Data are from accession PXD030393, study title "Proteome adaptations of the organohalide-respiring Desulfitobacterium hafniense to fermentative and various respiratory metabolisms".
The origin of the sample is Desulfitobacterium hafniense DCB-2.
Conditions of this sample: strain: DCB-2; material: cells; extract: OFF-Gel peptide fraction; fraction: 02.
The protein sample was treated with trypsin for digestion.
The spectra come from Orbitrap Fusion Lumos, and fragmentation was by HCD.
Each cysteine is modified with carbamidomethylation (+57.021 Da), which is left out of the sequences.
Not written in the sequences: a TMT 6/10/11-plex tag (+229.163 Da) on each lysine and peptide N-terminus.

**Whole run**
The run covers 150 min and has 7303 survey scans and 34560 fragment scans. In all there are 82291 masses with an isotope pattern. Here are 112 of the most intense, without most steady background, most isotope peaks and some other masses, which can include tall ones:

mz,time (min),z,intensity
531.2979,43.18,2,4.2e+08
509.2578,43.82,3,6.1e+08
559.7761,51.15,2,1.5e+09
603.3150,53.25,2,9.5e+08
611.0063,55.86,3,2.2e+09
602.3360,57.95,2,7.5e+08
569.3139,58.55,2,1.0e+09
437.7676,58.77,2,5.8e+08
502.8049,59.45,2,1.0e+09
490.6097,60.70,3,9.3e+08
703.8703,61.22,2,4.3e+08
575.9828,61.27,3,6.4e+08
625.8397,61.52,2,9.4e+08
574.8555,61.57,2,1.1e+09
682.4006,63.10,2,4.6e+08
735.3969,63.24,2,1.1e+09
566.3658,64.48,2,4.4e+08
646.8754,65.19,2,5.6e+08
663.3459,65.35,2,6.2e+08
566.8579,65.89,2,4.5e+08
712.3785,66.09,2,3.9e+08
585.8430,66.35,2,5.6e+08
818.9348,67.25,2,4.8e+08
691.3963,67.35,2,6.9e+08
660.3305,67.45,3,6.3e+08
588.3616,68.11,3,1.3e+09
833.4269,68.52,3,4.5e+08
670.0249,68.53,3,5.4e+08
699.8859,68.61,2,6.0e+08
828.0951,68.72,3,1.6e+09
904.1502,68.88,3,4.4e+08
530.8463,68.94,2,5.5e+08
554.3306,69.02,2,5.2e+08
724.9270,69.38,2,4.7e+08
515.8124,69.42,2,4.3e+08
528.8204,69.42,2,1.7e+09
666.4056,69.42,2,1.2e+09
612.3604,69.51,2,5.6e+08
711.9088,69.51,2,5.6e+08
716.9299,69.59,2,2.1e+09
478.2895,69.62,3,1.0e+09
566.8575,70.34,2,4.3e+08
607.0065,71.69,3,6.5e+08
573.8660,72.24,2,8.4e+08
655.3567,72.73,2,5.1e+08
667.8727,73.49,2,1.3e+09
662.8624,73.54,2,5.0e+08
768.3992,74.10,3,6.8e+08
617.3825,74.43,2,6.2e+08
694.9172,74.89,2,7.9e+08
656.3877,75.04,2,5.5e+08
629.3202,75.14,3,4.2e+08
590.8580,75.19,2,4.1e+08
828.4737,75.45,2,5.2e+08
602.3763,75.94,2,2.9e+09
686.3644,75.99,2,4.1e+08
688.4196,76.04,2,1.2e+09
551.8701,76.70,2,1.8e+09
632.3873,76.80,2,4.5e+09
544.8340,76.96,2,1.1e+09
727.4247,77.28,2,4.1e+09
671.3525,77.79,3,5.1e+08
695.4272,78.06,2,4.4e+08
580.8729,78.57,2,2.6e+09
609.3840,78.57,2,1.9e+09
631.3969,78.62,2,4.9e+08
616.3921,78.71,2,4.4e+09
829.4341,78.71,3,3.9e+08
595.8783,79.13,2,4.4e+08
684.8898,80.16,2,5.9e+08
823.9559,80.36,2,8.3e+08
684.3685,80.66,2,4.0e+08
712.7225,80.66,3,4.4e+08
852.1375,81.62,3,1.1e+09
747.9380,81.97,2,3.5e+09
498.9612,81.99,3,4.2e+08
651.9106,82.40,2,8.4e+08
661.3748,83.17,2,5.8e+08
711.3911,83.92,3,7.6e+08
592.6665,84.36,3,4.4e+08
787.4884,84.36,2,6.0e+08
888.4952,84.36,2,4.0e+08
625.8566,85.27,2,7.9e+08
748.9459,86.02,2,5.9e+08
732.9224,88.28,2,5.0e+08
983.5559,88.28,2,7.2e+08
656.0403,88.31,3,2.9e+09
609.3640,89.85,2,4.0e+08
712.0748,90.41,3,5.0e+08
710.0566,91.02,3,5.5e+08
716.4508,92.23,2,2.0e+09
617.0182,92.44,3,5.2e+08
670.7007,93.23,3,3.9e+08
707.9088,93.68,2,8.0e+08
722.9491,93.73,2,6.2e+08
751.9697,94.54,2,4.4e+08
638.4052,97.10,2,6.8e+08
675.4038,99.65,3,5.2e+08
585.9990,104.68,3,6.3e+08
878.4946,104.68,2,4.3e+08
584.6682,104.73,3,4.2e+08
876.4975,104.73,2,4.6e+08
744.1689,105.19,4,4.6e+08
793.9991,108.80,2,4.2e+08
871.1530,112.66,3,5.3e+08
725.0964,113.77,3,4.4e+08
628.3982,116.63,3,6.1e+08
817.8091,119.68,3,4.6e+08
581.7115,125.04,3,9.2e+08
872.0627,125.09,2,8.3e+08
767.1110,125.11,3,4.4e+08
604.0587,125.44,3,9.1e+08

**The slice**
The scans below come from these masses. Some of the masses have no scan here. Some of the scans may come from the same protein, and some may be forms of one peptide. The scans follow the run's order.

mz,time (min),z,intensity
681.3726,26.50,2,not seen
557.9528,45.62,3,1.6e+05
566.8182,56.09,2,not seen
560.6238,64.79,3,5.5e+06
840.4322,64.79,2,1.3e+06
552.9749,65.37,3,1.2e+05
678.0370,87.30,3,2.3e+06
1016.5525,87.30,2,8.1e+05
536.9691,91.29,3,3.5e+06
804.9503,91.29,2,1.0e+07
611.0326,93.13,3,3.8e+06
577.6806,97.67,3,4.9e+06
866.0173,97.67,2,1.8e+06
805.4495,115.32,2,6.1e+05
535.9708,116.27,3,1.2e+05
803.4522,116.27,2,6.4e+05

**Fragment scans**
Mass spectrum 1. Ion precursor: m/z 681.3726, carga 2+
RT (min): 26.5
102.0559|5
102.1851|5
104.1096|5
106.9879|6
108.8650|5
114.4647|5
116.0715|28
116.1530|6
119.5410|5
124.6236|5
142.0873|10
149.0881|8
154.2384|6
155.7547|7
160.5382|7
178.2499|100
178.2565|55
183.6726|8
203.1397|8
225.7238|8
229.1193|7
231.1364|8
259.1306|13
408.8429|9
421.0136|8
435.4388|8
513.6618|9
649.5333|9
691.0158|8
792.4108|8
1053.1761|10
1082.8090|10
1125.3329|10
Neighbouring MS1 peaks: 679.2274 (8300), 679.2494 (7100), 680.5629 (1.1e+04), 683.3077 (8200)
Annotated peaks: -
Peptide matches: unidentified

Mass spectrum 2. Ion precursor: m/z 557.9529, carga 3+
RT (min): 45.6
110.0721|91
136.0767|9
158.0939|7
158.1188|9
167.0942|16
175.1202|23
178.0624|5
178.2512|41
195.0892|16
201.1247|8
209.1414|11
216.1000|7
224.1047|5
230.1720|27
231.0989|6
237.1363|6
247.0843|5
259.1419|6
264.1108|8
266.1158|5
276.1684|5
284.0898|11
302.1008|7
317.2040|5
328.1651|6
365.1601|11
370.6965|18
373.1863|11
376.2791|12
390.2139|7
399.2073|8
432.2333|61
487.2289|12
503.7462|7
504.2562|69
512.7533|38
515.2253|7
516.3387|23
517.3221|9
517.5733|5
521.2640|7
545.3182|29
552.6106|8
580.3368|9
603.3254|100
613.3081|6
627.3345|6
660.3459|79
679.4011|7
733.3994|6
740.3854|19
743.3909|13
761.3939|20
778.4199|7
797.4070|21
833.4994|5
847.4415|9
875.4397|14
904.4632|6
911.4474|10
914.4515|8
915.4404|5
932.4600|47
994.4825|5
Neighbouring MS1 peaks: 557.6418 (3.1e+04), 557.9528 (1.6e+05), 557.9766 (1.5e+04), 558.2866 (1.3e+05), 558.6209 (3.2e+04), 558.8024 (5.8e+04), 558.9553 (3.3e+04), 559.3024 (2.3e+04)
Annotated peaks: y1 = 175.1202, y2 = 276.1684, y3 = 390.2139, y4 = 504.2562, y5 = 603.3254, y6 = 740.3854, y6 2+ = 370.6965, y7 = 797.4070, y7 2+ = 399.2073, y8 = 911.4474, b1 = 317.2040, b2 = 432.2333, b3 = 545.3182, b4 = 660.3459, b5 = 761.3939, b6 = 875.4397, b7 = 932.4600, y1-NH3 = 158.0939, y2-NH3 = 259.1419, y3-NH3 = 373.1863, y4-NH3 = 487.2289, y9-H2O = 994.4825, b7-H2O = 914.4515, b7-NH3 = 915.4404, a3 = 517.3221, a5 = 733.3994, a6 = 847.4415, a7 = 904.4632, internal GH-CO = 167.0942, internal GH = 195.0892, internal HV-CO = 209.1414, internal TN = 216.1000, internal HV = 237.1363, internal VNN = 328.1651, Imm-H = 110.0721, tag ion = 230.1720
Peptide matches: {"SDIDTNGHVNNTR": 0.99}
Source protein: Acyl-ACP thioesterase (Dhaf_3168, B8G1D8)

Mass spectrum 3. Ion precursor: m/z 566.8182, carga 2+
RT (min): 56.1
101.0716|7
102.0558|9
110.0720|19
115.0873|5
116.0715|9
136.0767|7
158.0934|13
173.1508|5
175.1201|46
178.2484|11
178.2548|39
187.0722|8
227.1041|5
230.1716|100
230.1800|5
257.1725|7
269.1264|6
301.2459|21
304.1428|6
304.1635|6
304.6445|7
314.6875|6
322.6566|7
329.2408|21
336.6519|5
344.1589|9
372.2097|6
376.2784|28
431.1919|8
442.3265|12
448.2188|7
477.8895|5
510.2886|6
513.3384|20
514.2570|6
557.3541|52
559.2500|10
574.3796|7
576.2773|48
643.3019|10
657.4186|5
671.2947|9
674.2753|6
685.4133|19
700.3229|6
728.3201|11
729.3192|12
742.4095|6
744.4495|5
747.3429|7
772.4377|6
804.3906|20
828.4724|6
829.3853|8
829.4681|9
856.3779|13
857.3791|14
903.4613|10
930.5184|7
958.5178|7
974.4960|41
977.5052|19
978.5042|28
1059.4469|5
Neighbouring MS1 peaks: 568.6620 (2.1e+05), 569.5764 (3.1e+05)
Annotated peaks: y1 = 175.1201, y2 = 304.1635, y4 = 448.2188, y5 = 576.2773, y7 = 804.3906, b1 = 329.2408, b2 = 442.3265, b3 = 557.3541, b4 = 685.4133, b6 = 829.4681, b7 = 958.5178, y1-NH3 = 158.0934, y3-NH3 = 344.1589, y4-NH3 = 431.1919, y5-NH3 = 559.2500, y6-NH3 = 674.2753, a1 = 301.2459, a4 = 657.4186, a7 = 930.5184, Imm-Q = 101.0716, Imm-E = 102.0558, tag ion = 230.1716
Peptide matches: {"VLDQSGER": 0.99}
Source protein: Acyl-ACP thioesterase (Dhaf_3168, B8G1D8)

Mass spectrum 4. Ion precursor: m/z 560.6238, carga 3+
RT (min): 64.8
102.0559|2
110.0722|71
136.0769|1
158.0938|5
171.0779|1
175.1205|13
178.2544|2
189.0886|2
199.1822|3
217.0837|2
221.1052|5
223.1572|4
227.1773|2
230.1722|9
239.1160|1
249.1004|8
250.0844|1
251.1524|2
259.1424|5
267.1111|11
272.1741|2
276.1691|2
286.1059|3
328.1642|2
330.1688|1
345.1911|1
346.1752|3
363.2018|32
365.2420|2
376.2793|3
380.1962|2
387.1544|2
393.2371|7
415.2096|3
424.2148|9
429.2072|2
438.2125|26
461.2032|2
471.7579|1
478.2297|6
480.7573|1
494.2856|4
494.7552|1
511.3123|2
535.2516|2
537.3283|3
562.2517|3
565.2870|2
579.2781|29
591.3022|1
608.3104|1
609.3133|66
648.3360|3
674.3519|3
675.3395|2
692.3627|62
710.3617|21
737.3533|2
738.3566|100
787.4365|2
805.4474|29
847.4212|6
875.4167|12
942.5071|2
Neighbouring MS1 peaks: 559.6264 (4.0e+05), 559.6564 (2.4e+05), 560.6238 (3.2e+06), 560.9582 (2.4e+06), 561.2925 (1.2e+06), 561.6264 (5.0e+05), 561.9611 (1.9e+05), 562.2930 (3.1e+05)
Annotated peaks: y1 = 175.1205, y2 = 276.1691, y3 = 363.2018, y4 = 478.2297, y5 = 579.2781, y6 = 692.3627, y7 = 805.4474, y8 = 942.5071, y8 2+ = 471.7579, b1 = 393.2371, b2 = 494.2856, b3 = 609.3133, b4 = 738.3566, b5 = 875.4167, b5 2+ = 438.2125, b6 2+ = 494.7552, y1-NH3 = 158.0938, y2-NH3 = 259.1424, y3-H2O = 345.1911, y3-NH3 = 346.1752, y4-NH3 = 461.2032, y5-NH3 = 562.2517, y6-H2O = 674.3519, y6-NH3 = 675.3395, y7-H2O = 787.4365, b3-H2O = 591.3022, b5-H2O 2+ = 429.2072, a1 = 365.2420, a4 = 710.3617, a5 = 847.4212, internal ST-H2O = 171.0779, internal ST = 189.0886, internal II-CO = 199.1822, internal TD = 217.0837, internal HI-CO = 223.1572, internal II = 227.1773, internal EH-CO = 239.1160, internal EH-H2O = 249.1004, internal HI = 251.1524, internal EH = 267.1111, internal ITD = 330.1688, internal EHI = 380.1962, Imm-E = 102.0559, Imm-H = 110.0722, Imm-Y = 136.0769, tag ion = 230.1722
Peptide matches: {"YTDEHIITDSTR": 0.99}
Source protein: Fumarate reductase/succinate dehydrogenase flavoprotein domain protein (Dhaf_2538, B8FUF1)

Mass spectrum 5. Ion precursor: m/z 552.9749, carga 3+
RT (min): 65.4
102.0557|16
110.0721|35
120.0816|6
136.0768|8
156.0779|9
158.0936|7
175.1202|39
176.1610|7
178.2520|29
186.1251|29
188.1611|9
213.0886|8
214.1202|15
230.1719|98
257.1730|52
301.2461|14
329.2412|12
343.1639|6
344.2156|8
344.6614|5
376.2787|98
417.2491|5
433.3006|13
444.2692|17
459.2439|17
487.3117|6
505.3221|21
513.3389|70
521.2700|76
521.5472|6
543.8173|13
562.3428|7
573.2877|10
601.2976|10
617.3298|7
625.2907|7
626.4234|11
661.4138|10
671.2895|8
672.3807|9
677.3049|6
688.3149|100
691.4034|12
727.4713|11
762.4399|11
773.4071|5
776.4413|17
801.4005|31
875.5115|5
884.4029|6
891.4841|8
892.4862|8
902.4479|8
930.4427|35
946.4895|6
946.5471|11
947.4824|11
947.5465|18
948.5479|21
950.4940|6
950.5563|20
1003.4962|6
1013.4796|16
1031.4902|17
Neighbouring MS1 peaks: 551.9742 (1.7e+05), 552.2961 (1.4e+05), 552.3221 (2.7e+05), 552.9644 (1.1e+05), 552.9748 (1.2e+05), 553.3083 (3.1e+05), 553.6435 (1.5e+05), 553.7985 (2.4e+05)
Annotated peaks: y1 = 376.2787, y2 = 513.3389, y2 2+ = 257.1730, y3 = 626.4234, y4 = 727.4713, b1 = 344.2156, b2 = 459.2439, b3 = 573.2877, b4 = 688.3149, b5 = 801.4005, b6 = 930.4427, b7 = 1031.4902, b4-NH3 = 671.2895, b7-H2O = 1013.4796, a5 = 773.4071, a6 = 902.4479, a7 = 1003.4962, internal NDL = 343.1639, Imm-E = 102.0557, Imm-H = 110.0721, tag ion = 230.1719
Peptide matches: {"NDNDLETIHK": 0.99}
Source protein: Putative cell wall binding repeat 2-containing protein (Dhaf_4506, B8FWK9)

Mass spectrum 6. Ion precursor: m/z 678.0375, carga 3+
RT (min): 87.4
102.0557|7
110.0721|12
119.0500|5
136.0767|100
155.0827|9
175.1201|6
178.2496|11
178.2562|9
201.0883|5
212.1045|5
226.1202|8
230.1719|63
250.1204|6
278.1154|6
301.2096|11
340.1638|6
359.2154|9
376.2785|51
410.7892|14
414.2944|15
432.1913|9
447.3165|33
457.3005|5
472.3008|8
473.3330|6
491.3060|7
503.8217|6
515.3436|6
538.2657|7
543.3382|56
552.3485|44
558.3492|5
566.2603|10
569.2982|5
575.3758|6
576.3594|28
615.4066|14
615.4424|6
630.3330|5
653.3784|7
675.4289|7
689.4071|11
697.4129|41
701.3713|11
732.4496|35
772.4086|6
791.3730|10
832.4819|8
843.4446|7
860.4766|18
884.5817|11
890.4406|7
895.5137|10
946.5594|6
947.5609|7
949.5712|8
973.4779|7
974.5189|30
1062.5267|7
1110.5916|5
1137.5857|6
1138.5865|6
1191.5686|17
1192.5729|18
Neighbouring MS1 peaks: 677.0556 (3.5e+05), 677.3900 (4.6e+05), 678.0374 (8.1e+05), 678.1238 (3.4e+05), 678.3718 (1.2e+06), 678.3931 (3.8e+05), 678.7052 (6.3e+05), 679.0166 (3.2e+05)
Annotated peaks: y1 = 376.2785, y2 = 447.3165, y3 = 576.3594, y4 = 675.4289, y5 = 732.4496, y6 = 895.5137, b1 = 301.2096, b2 = 414.2944, b3 = 543.3382, b5 = 697.4129, b6 = 860.4766, b7 = 974.5189, b8 = 1137.5857, y3-H2O = 558.3492, a3 = 515.3436, a6 = 832.4819, internal PG = 155.0827, internal EA = 201.0883, internal YN-CO = 250.1204, internal YN = 278.1154, internal PGYN = 432.1913, Imm-E = 102.0557, Imm-Y = 136.0767, tag ion = 230.1719, b8 iso1 = 1138.5865
Peptide matches: {"ALEPGYNYYGVEAK": 0.99}
Source protein: Uncharacterized protein (Dhaf_3159, B8G1C9)

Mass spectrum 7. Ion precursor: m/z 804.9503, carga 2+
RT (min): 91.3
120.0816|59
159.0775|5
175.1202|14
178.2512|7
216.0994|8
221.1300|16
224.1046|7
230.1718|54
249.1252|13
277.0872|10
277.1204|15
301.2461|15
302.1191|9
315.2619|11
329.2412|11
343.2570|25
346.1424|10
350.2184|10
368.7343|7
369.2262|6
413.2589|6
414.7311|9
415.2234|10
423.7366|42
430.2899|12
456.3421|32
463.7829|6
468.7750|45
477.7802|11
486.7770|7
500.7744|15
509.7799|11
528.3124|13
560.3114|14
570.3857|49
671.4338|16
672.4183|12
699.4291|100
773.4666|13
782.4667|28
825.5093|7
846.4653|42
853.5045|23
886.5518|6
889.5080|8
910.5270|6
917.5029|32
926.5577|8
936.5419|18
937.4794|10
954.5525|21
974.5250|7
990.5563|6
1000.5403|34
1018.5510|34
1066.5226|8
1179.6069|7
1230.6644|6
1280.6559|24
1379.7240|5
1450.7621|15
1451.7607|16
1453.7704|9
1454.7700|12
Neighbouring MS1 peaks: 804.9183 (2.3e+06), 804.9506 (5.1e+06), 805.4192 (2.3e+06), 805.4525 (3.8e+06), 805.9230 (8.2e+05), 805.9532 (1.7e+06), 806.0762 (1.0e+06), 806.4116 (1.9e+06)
Annotated peaks: y1 = 175.1202, y8 = 937.4794, y9 = 1066.5226, y10 = 1179.6069, y11 = 1280.6559, b1 = 329.2412, b2 = 430.2899, b4 = 672.4183, b5 = 773.4666, b6 = 886.5518, a1 = 301.2461, Imm-F = 120.0816, tag ion = 230.1718
Peptide matches: {"VTIETLNTGFER": 0.99}
Source protein: Acyl-ACP thioesterase (Dhaf_3168, B8G1D8)

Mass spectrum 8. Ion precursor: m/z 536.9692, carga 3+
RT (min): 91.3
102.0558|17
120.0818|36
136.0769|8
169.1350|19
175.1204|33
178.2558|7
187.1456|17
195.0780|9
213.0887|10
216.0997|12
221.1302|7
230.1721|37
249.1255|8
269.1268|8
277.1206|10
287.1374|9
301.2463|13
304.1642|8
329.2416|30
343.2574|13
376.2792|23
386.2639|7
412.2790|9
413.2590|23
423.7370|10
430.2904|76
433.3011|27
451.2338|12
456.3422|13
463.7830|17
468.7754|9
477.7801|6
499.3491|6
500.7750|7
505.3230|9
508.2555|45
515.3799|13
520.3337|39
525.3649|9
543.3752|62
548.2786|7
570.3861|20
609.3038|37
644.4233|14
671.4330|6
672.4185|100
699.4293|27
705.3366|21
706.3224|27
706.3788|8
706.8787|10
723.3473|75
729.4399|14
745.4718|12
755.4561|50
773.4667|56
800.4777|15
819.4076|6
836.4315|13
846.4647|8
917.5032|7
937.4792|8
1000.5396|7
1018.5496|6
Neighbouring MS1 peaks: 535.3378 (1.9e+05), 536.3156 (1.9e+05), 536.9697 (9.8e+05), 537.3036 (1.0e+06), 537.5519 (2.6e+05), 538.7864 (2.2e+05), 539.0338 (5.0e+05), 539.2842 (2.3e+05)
The same neutral mass as scan 7, in a different charge state and at about the same time. Shared peaks include that scan's b1, b2, b4, b5, y1 and y8.
Annotated peaks: y1 = 175.1204, y2 = 304.1642, y3 = 451.2338, y4 = 508.2555, y5 = 609.3038, y6 = 723.3473, y7 = 836.4315, y8 = 937.4792, b1 = 329.2416, b2 = 430.2904, b3 = 543.3752, b4 = 672.4185, b5 = 773.4667, y2-NH3 = 287.1374, y6-H2O = 705.3366, y6-NH3 = 706.3224, y7-NH3 = 819.4076, b2-H2O = 412.2790, b3-H2O = 525.3649, b5-H2O = 755.4561, a1 = 301.2463, a3 = 515.3799, a4 = 644.4233, a5 = 745.4718, internal NT = 216.0997, internal FE-CO = 249.1255, internal FE = 277.1206, Imm-E = 102.0558, Imm-F = 120.0818, tag ion = 230.1721
Peptide matches: {"VTIETLNTGFER": 0.99}
Source protein: Acyl-ACP thioesterase (Dhaf_3168, B8G1D8)

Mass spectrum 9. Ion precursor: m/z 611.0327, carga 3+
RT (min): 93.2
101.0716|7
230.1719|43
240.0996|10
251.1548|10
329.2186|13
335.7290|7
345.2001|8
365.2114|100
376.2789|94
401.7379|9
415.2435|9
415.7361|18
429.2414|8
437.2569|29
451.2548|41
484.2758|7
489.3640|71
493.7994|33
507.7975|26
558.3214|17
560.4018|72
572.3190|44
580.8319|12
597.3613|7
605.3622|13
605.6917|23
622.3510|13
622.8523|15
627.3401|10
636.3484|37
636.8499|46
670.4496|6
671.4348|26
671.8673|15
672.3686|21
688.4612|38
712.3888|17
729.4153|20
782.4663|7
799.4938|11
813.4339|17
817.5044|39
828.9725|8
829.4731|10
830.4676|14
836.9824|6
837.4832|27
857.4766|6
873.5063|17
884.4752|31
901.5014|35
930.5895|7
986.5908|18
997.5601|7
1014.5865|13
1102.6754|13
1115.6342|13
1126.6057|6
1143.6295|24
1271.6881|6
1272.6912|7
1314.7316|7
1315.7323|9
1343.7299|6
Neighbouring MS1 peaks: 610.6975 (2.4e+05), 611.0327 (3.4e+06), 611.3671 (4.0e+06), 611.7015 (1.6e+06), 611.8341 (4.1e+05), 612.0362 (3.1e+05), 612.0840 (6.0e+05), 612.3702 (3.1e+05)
Annotated peaks: y1 = 376.2789, y2 = 489.3640, y3 = 560.4018, y4 = 688.4612, y5 = 817.5044, y6 = 930.5895, y8 = 1102.6754, b1 = 345.2001, b2 2+ = 251.1548, b4 = 729.4153, b4 2+ = 365.2114, b5 = 830.4676, b5 2+ = 415.7361, b6 = 901.5014, b6 2+ = 451.2548, b7 = 1014.5865, b7 2+ = 507.7975, b8 = 1143.6295, b8 2+ = 572.3190, b9 = 1271.6881, b9 2+ = 636.3484, b10 2+ = 671.8673, y4-H2O = 670.4496, y4-NH3 = 671.4348, y5-H2O = 799.4938, b2-NH3 = 484.2758, b3-NH3 = 597.3613, b4-NH3 = 712.3888, b5-NH3 = 813.4339, b6-NH3 = 884.4752, b7-NH3 = 997.5601, b8-NH3 = 1126.6057, b9-H2O 2+ = 627.3401, a6 = 873.5063, a7 = 986.5908, a8 = 1115.6342, precursor-NH3 3+ = 605.3622, Imm-Q = 101.0716, tag ion = 230.1719, precursor-NH3 3+ iso1 = 605.6917, b9 2+ iso1 = 636.8499, b10 2+ iso1 = 672.3686, b9 iso1 = 1272.6912
Peptide matches: {"DRIDTAIEQALK": 0.99}
Source protein: Putative cell wall binding repeat 2-containing protein (Dhaf_4506, B8FWK9)

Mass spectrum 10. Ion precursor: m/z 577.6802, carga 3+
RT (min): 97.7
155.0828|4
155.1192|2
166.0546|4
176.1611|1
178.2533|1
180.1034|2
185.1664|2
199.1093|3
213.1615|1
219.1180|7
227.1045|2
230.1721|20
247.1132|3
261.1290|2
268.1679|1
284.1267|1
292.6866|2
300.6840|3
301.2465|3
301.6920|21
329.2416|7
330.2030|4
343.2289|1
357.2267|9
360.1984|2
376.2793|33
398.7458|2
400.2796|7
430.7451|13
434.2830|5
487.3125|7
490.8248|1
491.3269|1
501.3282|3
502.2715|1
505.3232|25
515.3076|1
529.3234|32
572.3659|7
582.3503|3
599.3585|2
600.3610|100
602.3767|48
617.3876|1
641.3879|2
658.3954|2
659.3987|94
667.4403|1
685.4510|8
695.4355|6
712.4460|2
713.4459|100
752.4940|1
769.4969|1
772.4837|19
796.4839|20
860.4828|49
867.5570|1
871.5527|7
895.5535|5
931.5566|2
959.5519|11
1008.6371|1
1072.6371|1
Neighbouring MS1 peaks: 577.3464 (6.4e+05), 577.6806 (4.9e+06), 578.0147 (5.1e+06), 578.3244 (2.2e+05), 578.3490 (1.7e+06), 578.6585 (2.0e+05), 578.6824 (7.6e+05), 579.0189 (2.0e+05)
Annotated peaks: y1 = 376.2793, y2 = 505.3232, y3 = 602.3767, y3 2+ = 301.6920, y4 = 659.3987, y4 2+ = 330.2030, y5 = 772.4837, y6 = 871.5527, b1 = 329.2416, b2 = 400.2796, b3 = 529.3234, b4 = 600.3610, b5 = 713.4459, b6 = 860.4828, b7 = 959.5519, b8 = 1072.6371, y2-H2O = 487.3125, y3-H2O 2+ = 292.6866, y4-H2O = 641.3879, b4-H2O = 582.3503, b5-H2O = 695.4355, b6-CH4SO = 796.4839, b7-CH4SO = 895.5535, b8-CH4SO = 1008.6371, a1 = 301.2465, a3 = 501.3282, a4 = 572.3659, a5 = 685.4510, a7 = 931.5566, internal GP = 155.0828, internal VL-CO = 185.1664, internal PE-CO = 199.1093, internal VL = 213.1615, internal M[Oxidation]V-CO = 219.1180, internal PE = 227.1045, internal M[Oxidation]V = 247.1132, internal IM[Oxidation] = 261.1290, internal LGP = 268.1679, internal GPE = 284.1267, internal IM[Oxidation]V = 360.1984, tag ion = 230.1721
Peptide matches: {"VAEAIM[Oxidation]VLGPEK": 0.99}
Source protein: Putative cell wall binding repeat 2-containing protein (Dhaf_4506, B8FWK9)

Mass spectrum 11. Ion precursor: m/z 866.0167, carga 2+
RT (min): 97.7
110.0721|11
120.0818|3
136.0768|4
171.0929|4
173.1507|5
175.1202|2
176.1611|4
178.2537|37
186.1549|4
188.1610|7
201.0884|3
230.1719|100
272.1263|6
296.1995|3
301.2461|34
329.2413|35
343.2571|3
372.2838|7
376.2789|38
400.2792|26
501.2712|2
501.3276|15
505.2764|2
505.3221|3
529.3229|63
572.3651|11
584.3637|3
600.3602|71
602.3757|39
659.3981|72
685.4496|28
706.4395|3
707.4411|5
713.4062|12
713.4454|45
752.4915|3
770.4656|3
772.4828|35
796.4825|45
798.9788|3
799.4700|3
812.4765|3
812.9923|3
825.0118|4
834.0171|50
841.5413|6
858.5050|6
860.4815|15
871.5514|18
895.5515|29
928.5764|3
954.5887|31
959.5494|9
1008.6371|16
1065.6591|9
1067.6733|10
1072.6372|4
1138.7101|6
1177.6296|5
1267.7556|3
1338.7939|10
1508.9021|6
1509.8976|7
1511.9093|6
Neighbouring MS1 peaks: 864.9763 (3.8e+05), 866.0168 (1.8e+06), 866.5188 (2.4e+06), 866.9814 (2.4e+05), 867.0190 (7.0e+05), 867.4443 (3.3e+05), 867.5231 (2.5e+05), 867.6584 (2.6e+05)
The same neutral mass as scan 10, at another charge and at about the same time. Shared peaks include that scan's b7, b8, y1, y2, y3, y4, y5 and y6.
Annotated peaks: y1 = 376.2789, y2 = 505.3221, y3 = 602.3757, y4 = 659.3981, y5 = 772.4828, y6 = 871.5514, b1 = 329.2413, b2 = 400.2792, b3 = 529.3229, b4 = 600.3602, b5 = 713.4454, b6 = 860.4815, b7 = 959.5494, b8 = 1072.6372, y3-H2O = 584.3637, y7-CH4SO = 954.5887, y8-CH4SO = 1067.6733, y9-CH4SO = 1138.7101, y10-CH4SO = 1267.7556, y11-CH4SO = 1338.7939, b6-CH4SO = 796.4825, b7-CH4SO = 895.5515, b8-CH4SO = 1008.6371, b9-CH4SO = 1065.6591, a1 = 301.2461, a2 = 372.2838, a3 = 501.3276, a4 = 572.3651, a5 = 685.4496, precursor-CH4SO 2+ = 834.0171, internal AE = 201.0884, internal AEA = 272.1263, tag ion = 230.1719
Peptide matches: {"VAEAIM[Oxidation]VLGPEK": 0.99}
Source protein: Putative cell wall binding repeat 2-containing protein (Dhaf_4506, B8FWK9)

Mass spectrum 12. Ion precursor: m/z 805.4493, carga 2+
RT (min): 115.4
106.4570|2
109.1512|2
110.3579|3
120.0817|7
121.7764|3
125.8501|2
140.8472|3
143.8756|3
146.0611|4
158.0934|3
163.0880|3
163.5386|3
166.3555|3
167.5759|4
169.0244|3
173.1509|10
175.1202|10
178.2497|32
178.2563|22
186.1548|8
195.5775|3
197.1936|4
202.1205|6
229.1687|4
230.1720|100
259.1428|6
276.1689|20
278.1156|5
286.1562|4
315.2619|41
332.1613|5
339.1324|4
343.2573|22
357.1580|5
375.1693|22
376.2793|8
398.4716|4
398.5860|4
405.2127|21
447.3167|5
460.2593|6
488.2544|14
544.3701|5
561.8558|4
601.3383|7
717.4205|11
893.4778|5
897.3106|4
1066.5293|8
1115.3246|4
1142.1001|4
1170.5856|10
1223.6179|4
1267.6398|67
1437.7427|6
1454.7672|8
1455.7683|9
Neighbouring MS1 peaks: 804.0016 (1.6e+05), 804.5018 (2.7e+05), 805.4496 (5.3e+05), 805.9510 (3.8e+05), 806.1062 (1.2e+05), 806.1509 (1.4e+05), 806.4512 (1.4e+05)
Annotated peaks: y1 = 175.1202, y2 = 276.1689, y3 = 405.2127, y7 = 893.4778, y9 = 1170.5856, y10 = 1267.6398, b1 = 343.2573, b4 = 717.4205, y1-NH3 = 158.0934, y2-NH3 = 259.1428, y8-NH3 = 1066.5293, a1 = 315.2619, internal PSW[Trp->Kynurenin]-H2O = 357.1580, internal PSW[Trp->Kynurenin] = 375.1693, internal PSW[Trp->Kynurenin]I = 488.2544, internal PSW[Trp->Kynurenin]II = 601.3383, Imm-F = 120.0817, tag ion = 230.1720
Peptide matches: {"IPSW[Trp->Kynurenin]IIFDETR": 0.90}
Source protein: Fumarate reductase/succinate dehydrogenase flavoprotein domain protein (Dhaf_2538, B8FUF1)

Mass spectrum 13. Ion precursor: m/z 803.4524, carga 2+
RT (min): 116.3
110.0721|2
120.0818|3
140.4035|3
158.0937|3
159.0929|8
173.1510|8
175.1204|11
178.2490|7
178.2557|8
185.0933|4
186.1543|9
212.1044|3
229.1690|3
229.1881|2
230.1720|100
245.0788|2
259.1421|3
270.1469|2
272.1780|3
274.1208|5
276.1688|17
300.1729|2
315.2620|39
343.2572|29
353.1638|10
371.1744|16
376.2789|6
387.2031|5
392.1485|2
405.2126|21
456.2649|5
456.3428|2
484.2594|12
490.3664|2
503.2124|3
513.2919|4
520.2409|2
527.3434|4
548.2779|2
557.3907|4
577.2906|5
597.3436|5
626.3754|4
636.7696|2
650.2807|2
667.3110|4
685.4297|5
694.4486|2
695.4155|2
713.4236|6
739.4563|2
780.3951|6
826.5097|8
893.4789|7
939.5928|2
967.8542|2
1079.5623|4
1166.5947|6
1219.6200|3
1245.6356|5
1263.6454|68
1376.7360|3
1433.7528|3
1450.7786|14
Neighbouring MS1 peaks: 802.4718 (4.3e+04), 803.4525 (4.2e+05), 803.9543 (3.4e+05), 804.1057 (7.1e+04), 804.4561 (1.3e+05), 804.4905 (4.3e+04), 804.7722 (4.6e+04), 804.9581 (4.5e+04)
Compared with scan 12, this peptide measures about 3.99 Da lighter. The peaks in common include that scan's b1, y1, y2, y3 and y7. Shifted by that mass: that scan's b4 to 713.4236, y9 to 1166.5947, y10 to 1263.6454.
Annotated peaks: y1 = 175.1204, y2 = 276.1688, y3 = 405.2126, y4 = 520.2409, y5 = 667.3110, y6 = 780.3951, y7 = 893.4789, y8 = 1079.5623, y9 = 1166.5947, y10 = 1263.6454, b1 = 343.2572, b3 = 527.3434, b4 = 713.4236, b5 = 826.5097, b6 = 939.5928, y1-NH3 = 158.0937, y2-NH3 = 259.1421, y3-H2O = 387.2031, y4-NH3 = 503.2124, y5-NH3 = 650.2807, y10-H2O = 1245.6356, b4-H2O = 695.4155, a1 = 315.2620, a4 = 685.4297, internal PS = 185.0933, internal DE = 245.0788, internal WI-CO = 272.1780, internal SW = 274.1208, internal WI = 300.1729, internal PSW-H2O = 353.1638, internal PSW = 371.1744, internal FDE = 392.1485, internal PSWI = 484.2594, internal PSWII = 597.3436, Imm-F = 120.0818, Imm-W = 159.0929, tag ion = 230.1720
Peptide matches: {"IPSWIIFDETR": 0.99}
Source protein: Fumarate reductase/succinate dehydrogenase flavoprotein domain protein (Dhaf_2538, B8FUF1)

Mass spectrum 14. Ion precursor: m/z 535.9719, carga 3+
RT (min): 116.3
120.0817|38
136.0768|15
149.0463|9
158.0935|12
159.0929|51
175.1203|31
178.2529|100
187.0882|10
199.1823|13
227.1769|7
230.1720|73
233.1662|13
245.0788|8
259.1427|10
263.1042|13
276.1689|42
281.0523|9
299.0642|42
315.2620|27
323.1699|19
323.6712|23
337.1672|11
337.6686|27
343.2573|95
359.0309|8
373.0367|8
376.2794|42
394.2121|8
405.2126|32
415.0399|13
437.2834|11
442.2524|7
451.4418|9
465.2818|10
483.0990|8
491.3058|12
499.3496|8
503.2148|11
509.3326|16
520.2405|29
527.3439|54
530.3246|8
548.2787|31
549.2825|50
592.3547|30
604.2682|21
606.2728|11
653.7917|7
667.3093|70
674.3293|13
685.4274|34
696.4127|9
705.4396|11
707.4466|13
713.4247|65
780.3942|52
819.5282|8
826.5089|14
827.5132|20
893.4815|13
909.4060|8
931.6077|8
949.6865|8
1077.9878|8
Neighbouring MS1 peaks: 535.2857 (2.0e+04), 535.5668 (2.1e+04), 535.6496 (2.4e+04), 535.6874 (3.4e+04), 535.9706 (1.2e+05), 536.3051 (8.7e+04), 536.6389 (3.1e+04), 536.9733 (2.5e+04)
Same neutral mass as scan 13, at another charge and at about the same time. The peaks in common include scan 13's b5, y1, y2, y3, y4, y5, y6 and y7.
Annotated peaks: y1 = 175.1203, y2 = 276.1689, y3 = 405.2126, y4 = 520.2405, y5 = 667.3093, y6 = 780.3942, y7 = 893.4815, b1 = 343.2573, b3 = 527.3439, b4 = 713.4247, b5 = 826.5089, y1-NH3 = 158.0935, y2-NH3 = 259.1427, y4-NH3 = 503.2148, b3-H2O = 509.3326, a1 = 315.2620, a3 = 499.3496, a4 = 685.4274, internal II-CO = 199.1823, internal II = 227.1769, internal DE = 245.0788, internal FD = 263.1042, Imm-F = 120.0817, Imm-W = 159.0929, tag ion = 230.1720
Peptide matches: {"IPSWIIFDETR": 0.99}
Source protein: Fumarate reductase/succinate dehydrogenase flavoprotein domain protein (Dhaf_2538, B8FUF1)

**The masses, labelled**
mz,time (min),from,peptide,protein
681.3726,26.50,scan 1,not assigned,-
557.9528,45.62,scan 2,SDIDTNGHVNNTR,Acyl-ACP thioesterase (B8G1D8)
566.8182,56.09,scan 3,VLDQSGER,Acyl-ACP thioesterase (B8G1D8)
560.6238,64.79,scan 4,YTDEHIITDSTR,Fumarate reductase/succinate dehydrogenase flavoprotein domain protein (B8FUF1)
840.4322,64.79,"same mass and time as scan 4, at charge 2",YTDEHIITDSTR,Fumarate reductase/succinate dehydrogenase flavoprotein domain protein (B8FUF1)
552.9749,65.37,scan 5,NDNDLETIHK,Putative cell wall binding repeat 2-containing protein (B8FWK9)
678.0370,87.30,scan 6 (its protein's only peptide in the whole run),ALEPGYNYYGVEAK,Uncharacterized protein (B8G1C9) (rests on one peptide)
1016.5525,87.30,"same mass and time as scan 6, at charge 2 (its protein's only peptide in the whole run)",ALEPGYNYYGVEAK,Uncharacterized protein (B8G1C9) (rests on one peptide)
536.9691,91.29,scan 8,VTIETLNTGFER,Acyl-ACP thioesterase (B8G1D8)
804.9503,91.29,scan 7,VTIETLNTGFER,Acyl-ACP thioesterase (B8G1D8)
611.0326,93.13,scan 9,DRIDTAIEQALK,Putative cell wall binding repeat 2-containing protein (B8FWK9)
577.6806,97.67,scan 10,VAEAIM[Oxidation]VLGPEK,Putative cell wall binding repeat 2-containing protein (B8FWK9)
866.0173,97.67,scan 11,VAEAIM[Oxidation]VLGPEK,Putative cell wall binding repeat 2-containing protein (B8FWK9)
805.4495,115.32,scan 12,IPSW[Trp->Kynurenin]IIFDETR,Fumarate reductase/succinate dehydrogenase flavoprotein domain protein (B8FUF1)
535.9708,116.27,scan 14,IPSWIIFDETR,Fumarate reductase/succinate dehydrogenase flavoprotein domain protein (B8FUF1)
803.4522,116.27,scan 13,IPSWIIFDETR,Fumarate reductase/succinate dehydrogenase flavoprotein domain protein (B8FUF1)

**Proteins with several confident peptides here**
- Scans 2, 3, 7 and 8: 3 peptides of Acyl-ACP thioesterase (Dhaf_3168, B8G1D8). These scans cover residues 74-85, 162-174 and 228-235 of its 247 residues.
- Scans 4, 12, 13 and 14: 2 peptides of Fumarate reductase/succinate dehydrogenase flavoprotein domain protein (Dhaf_2538, B8FUF1). These scans cover residues 380-391 and 414-424 of its 596 residues.
- Scans 5, 9, 10 and 11: 3 peptides of Putative cell wall binding repeat 2-containing protein (Dhaf_4506, B8FWK9). These scans cover residues 108-117, 300-311 and 357-368 of its 619 residues.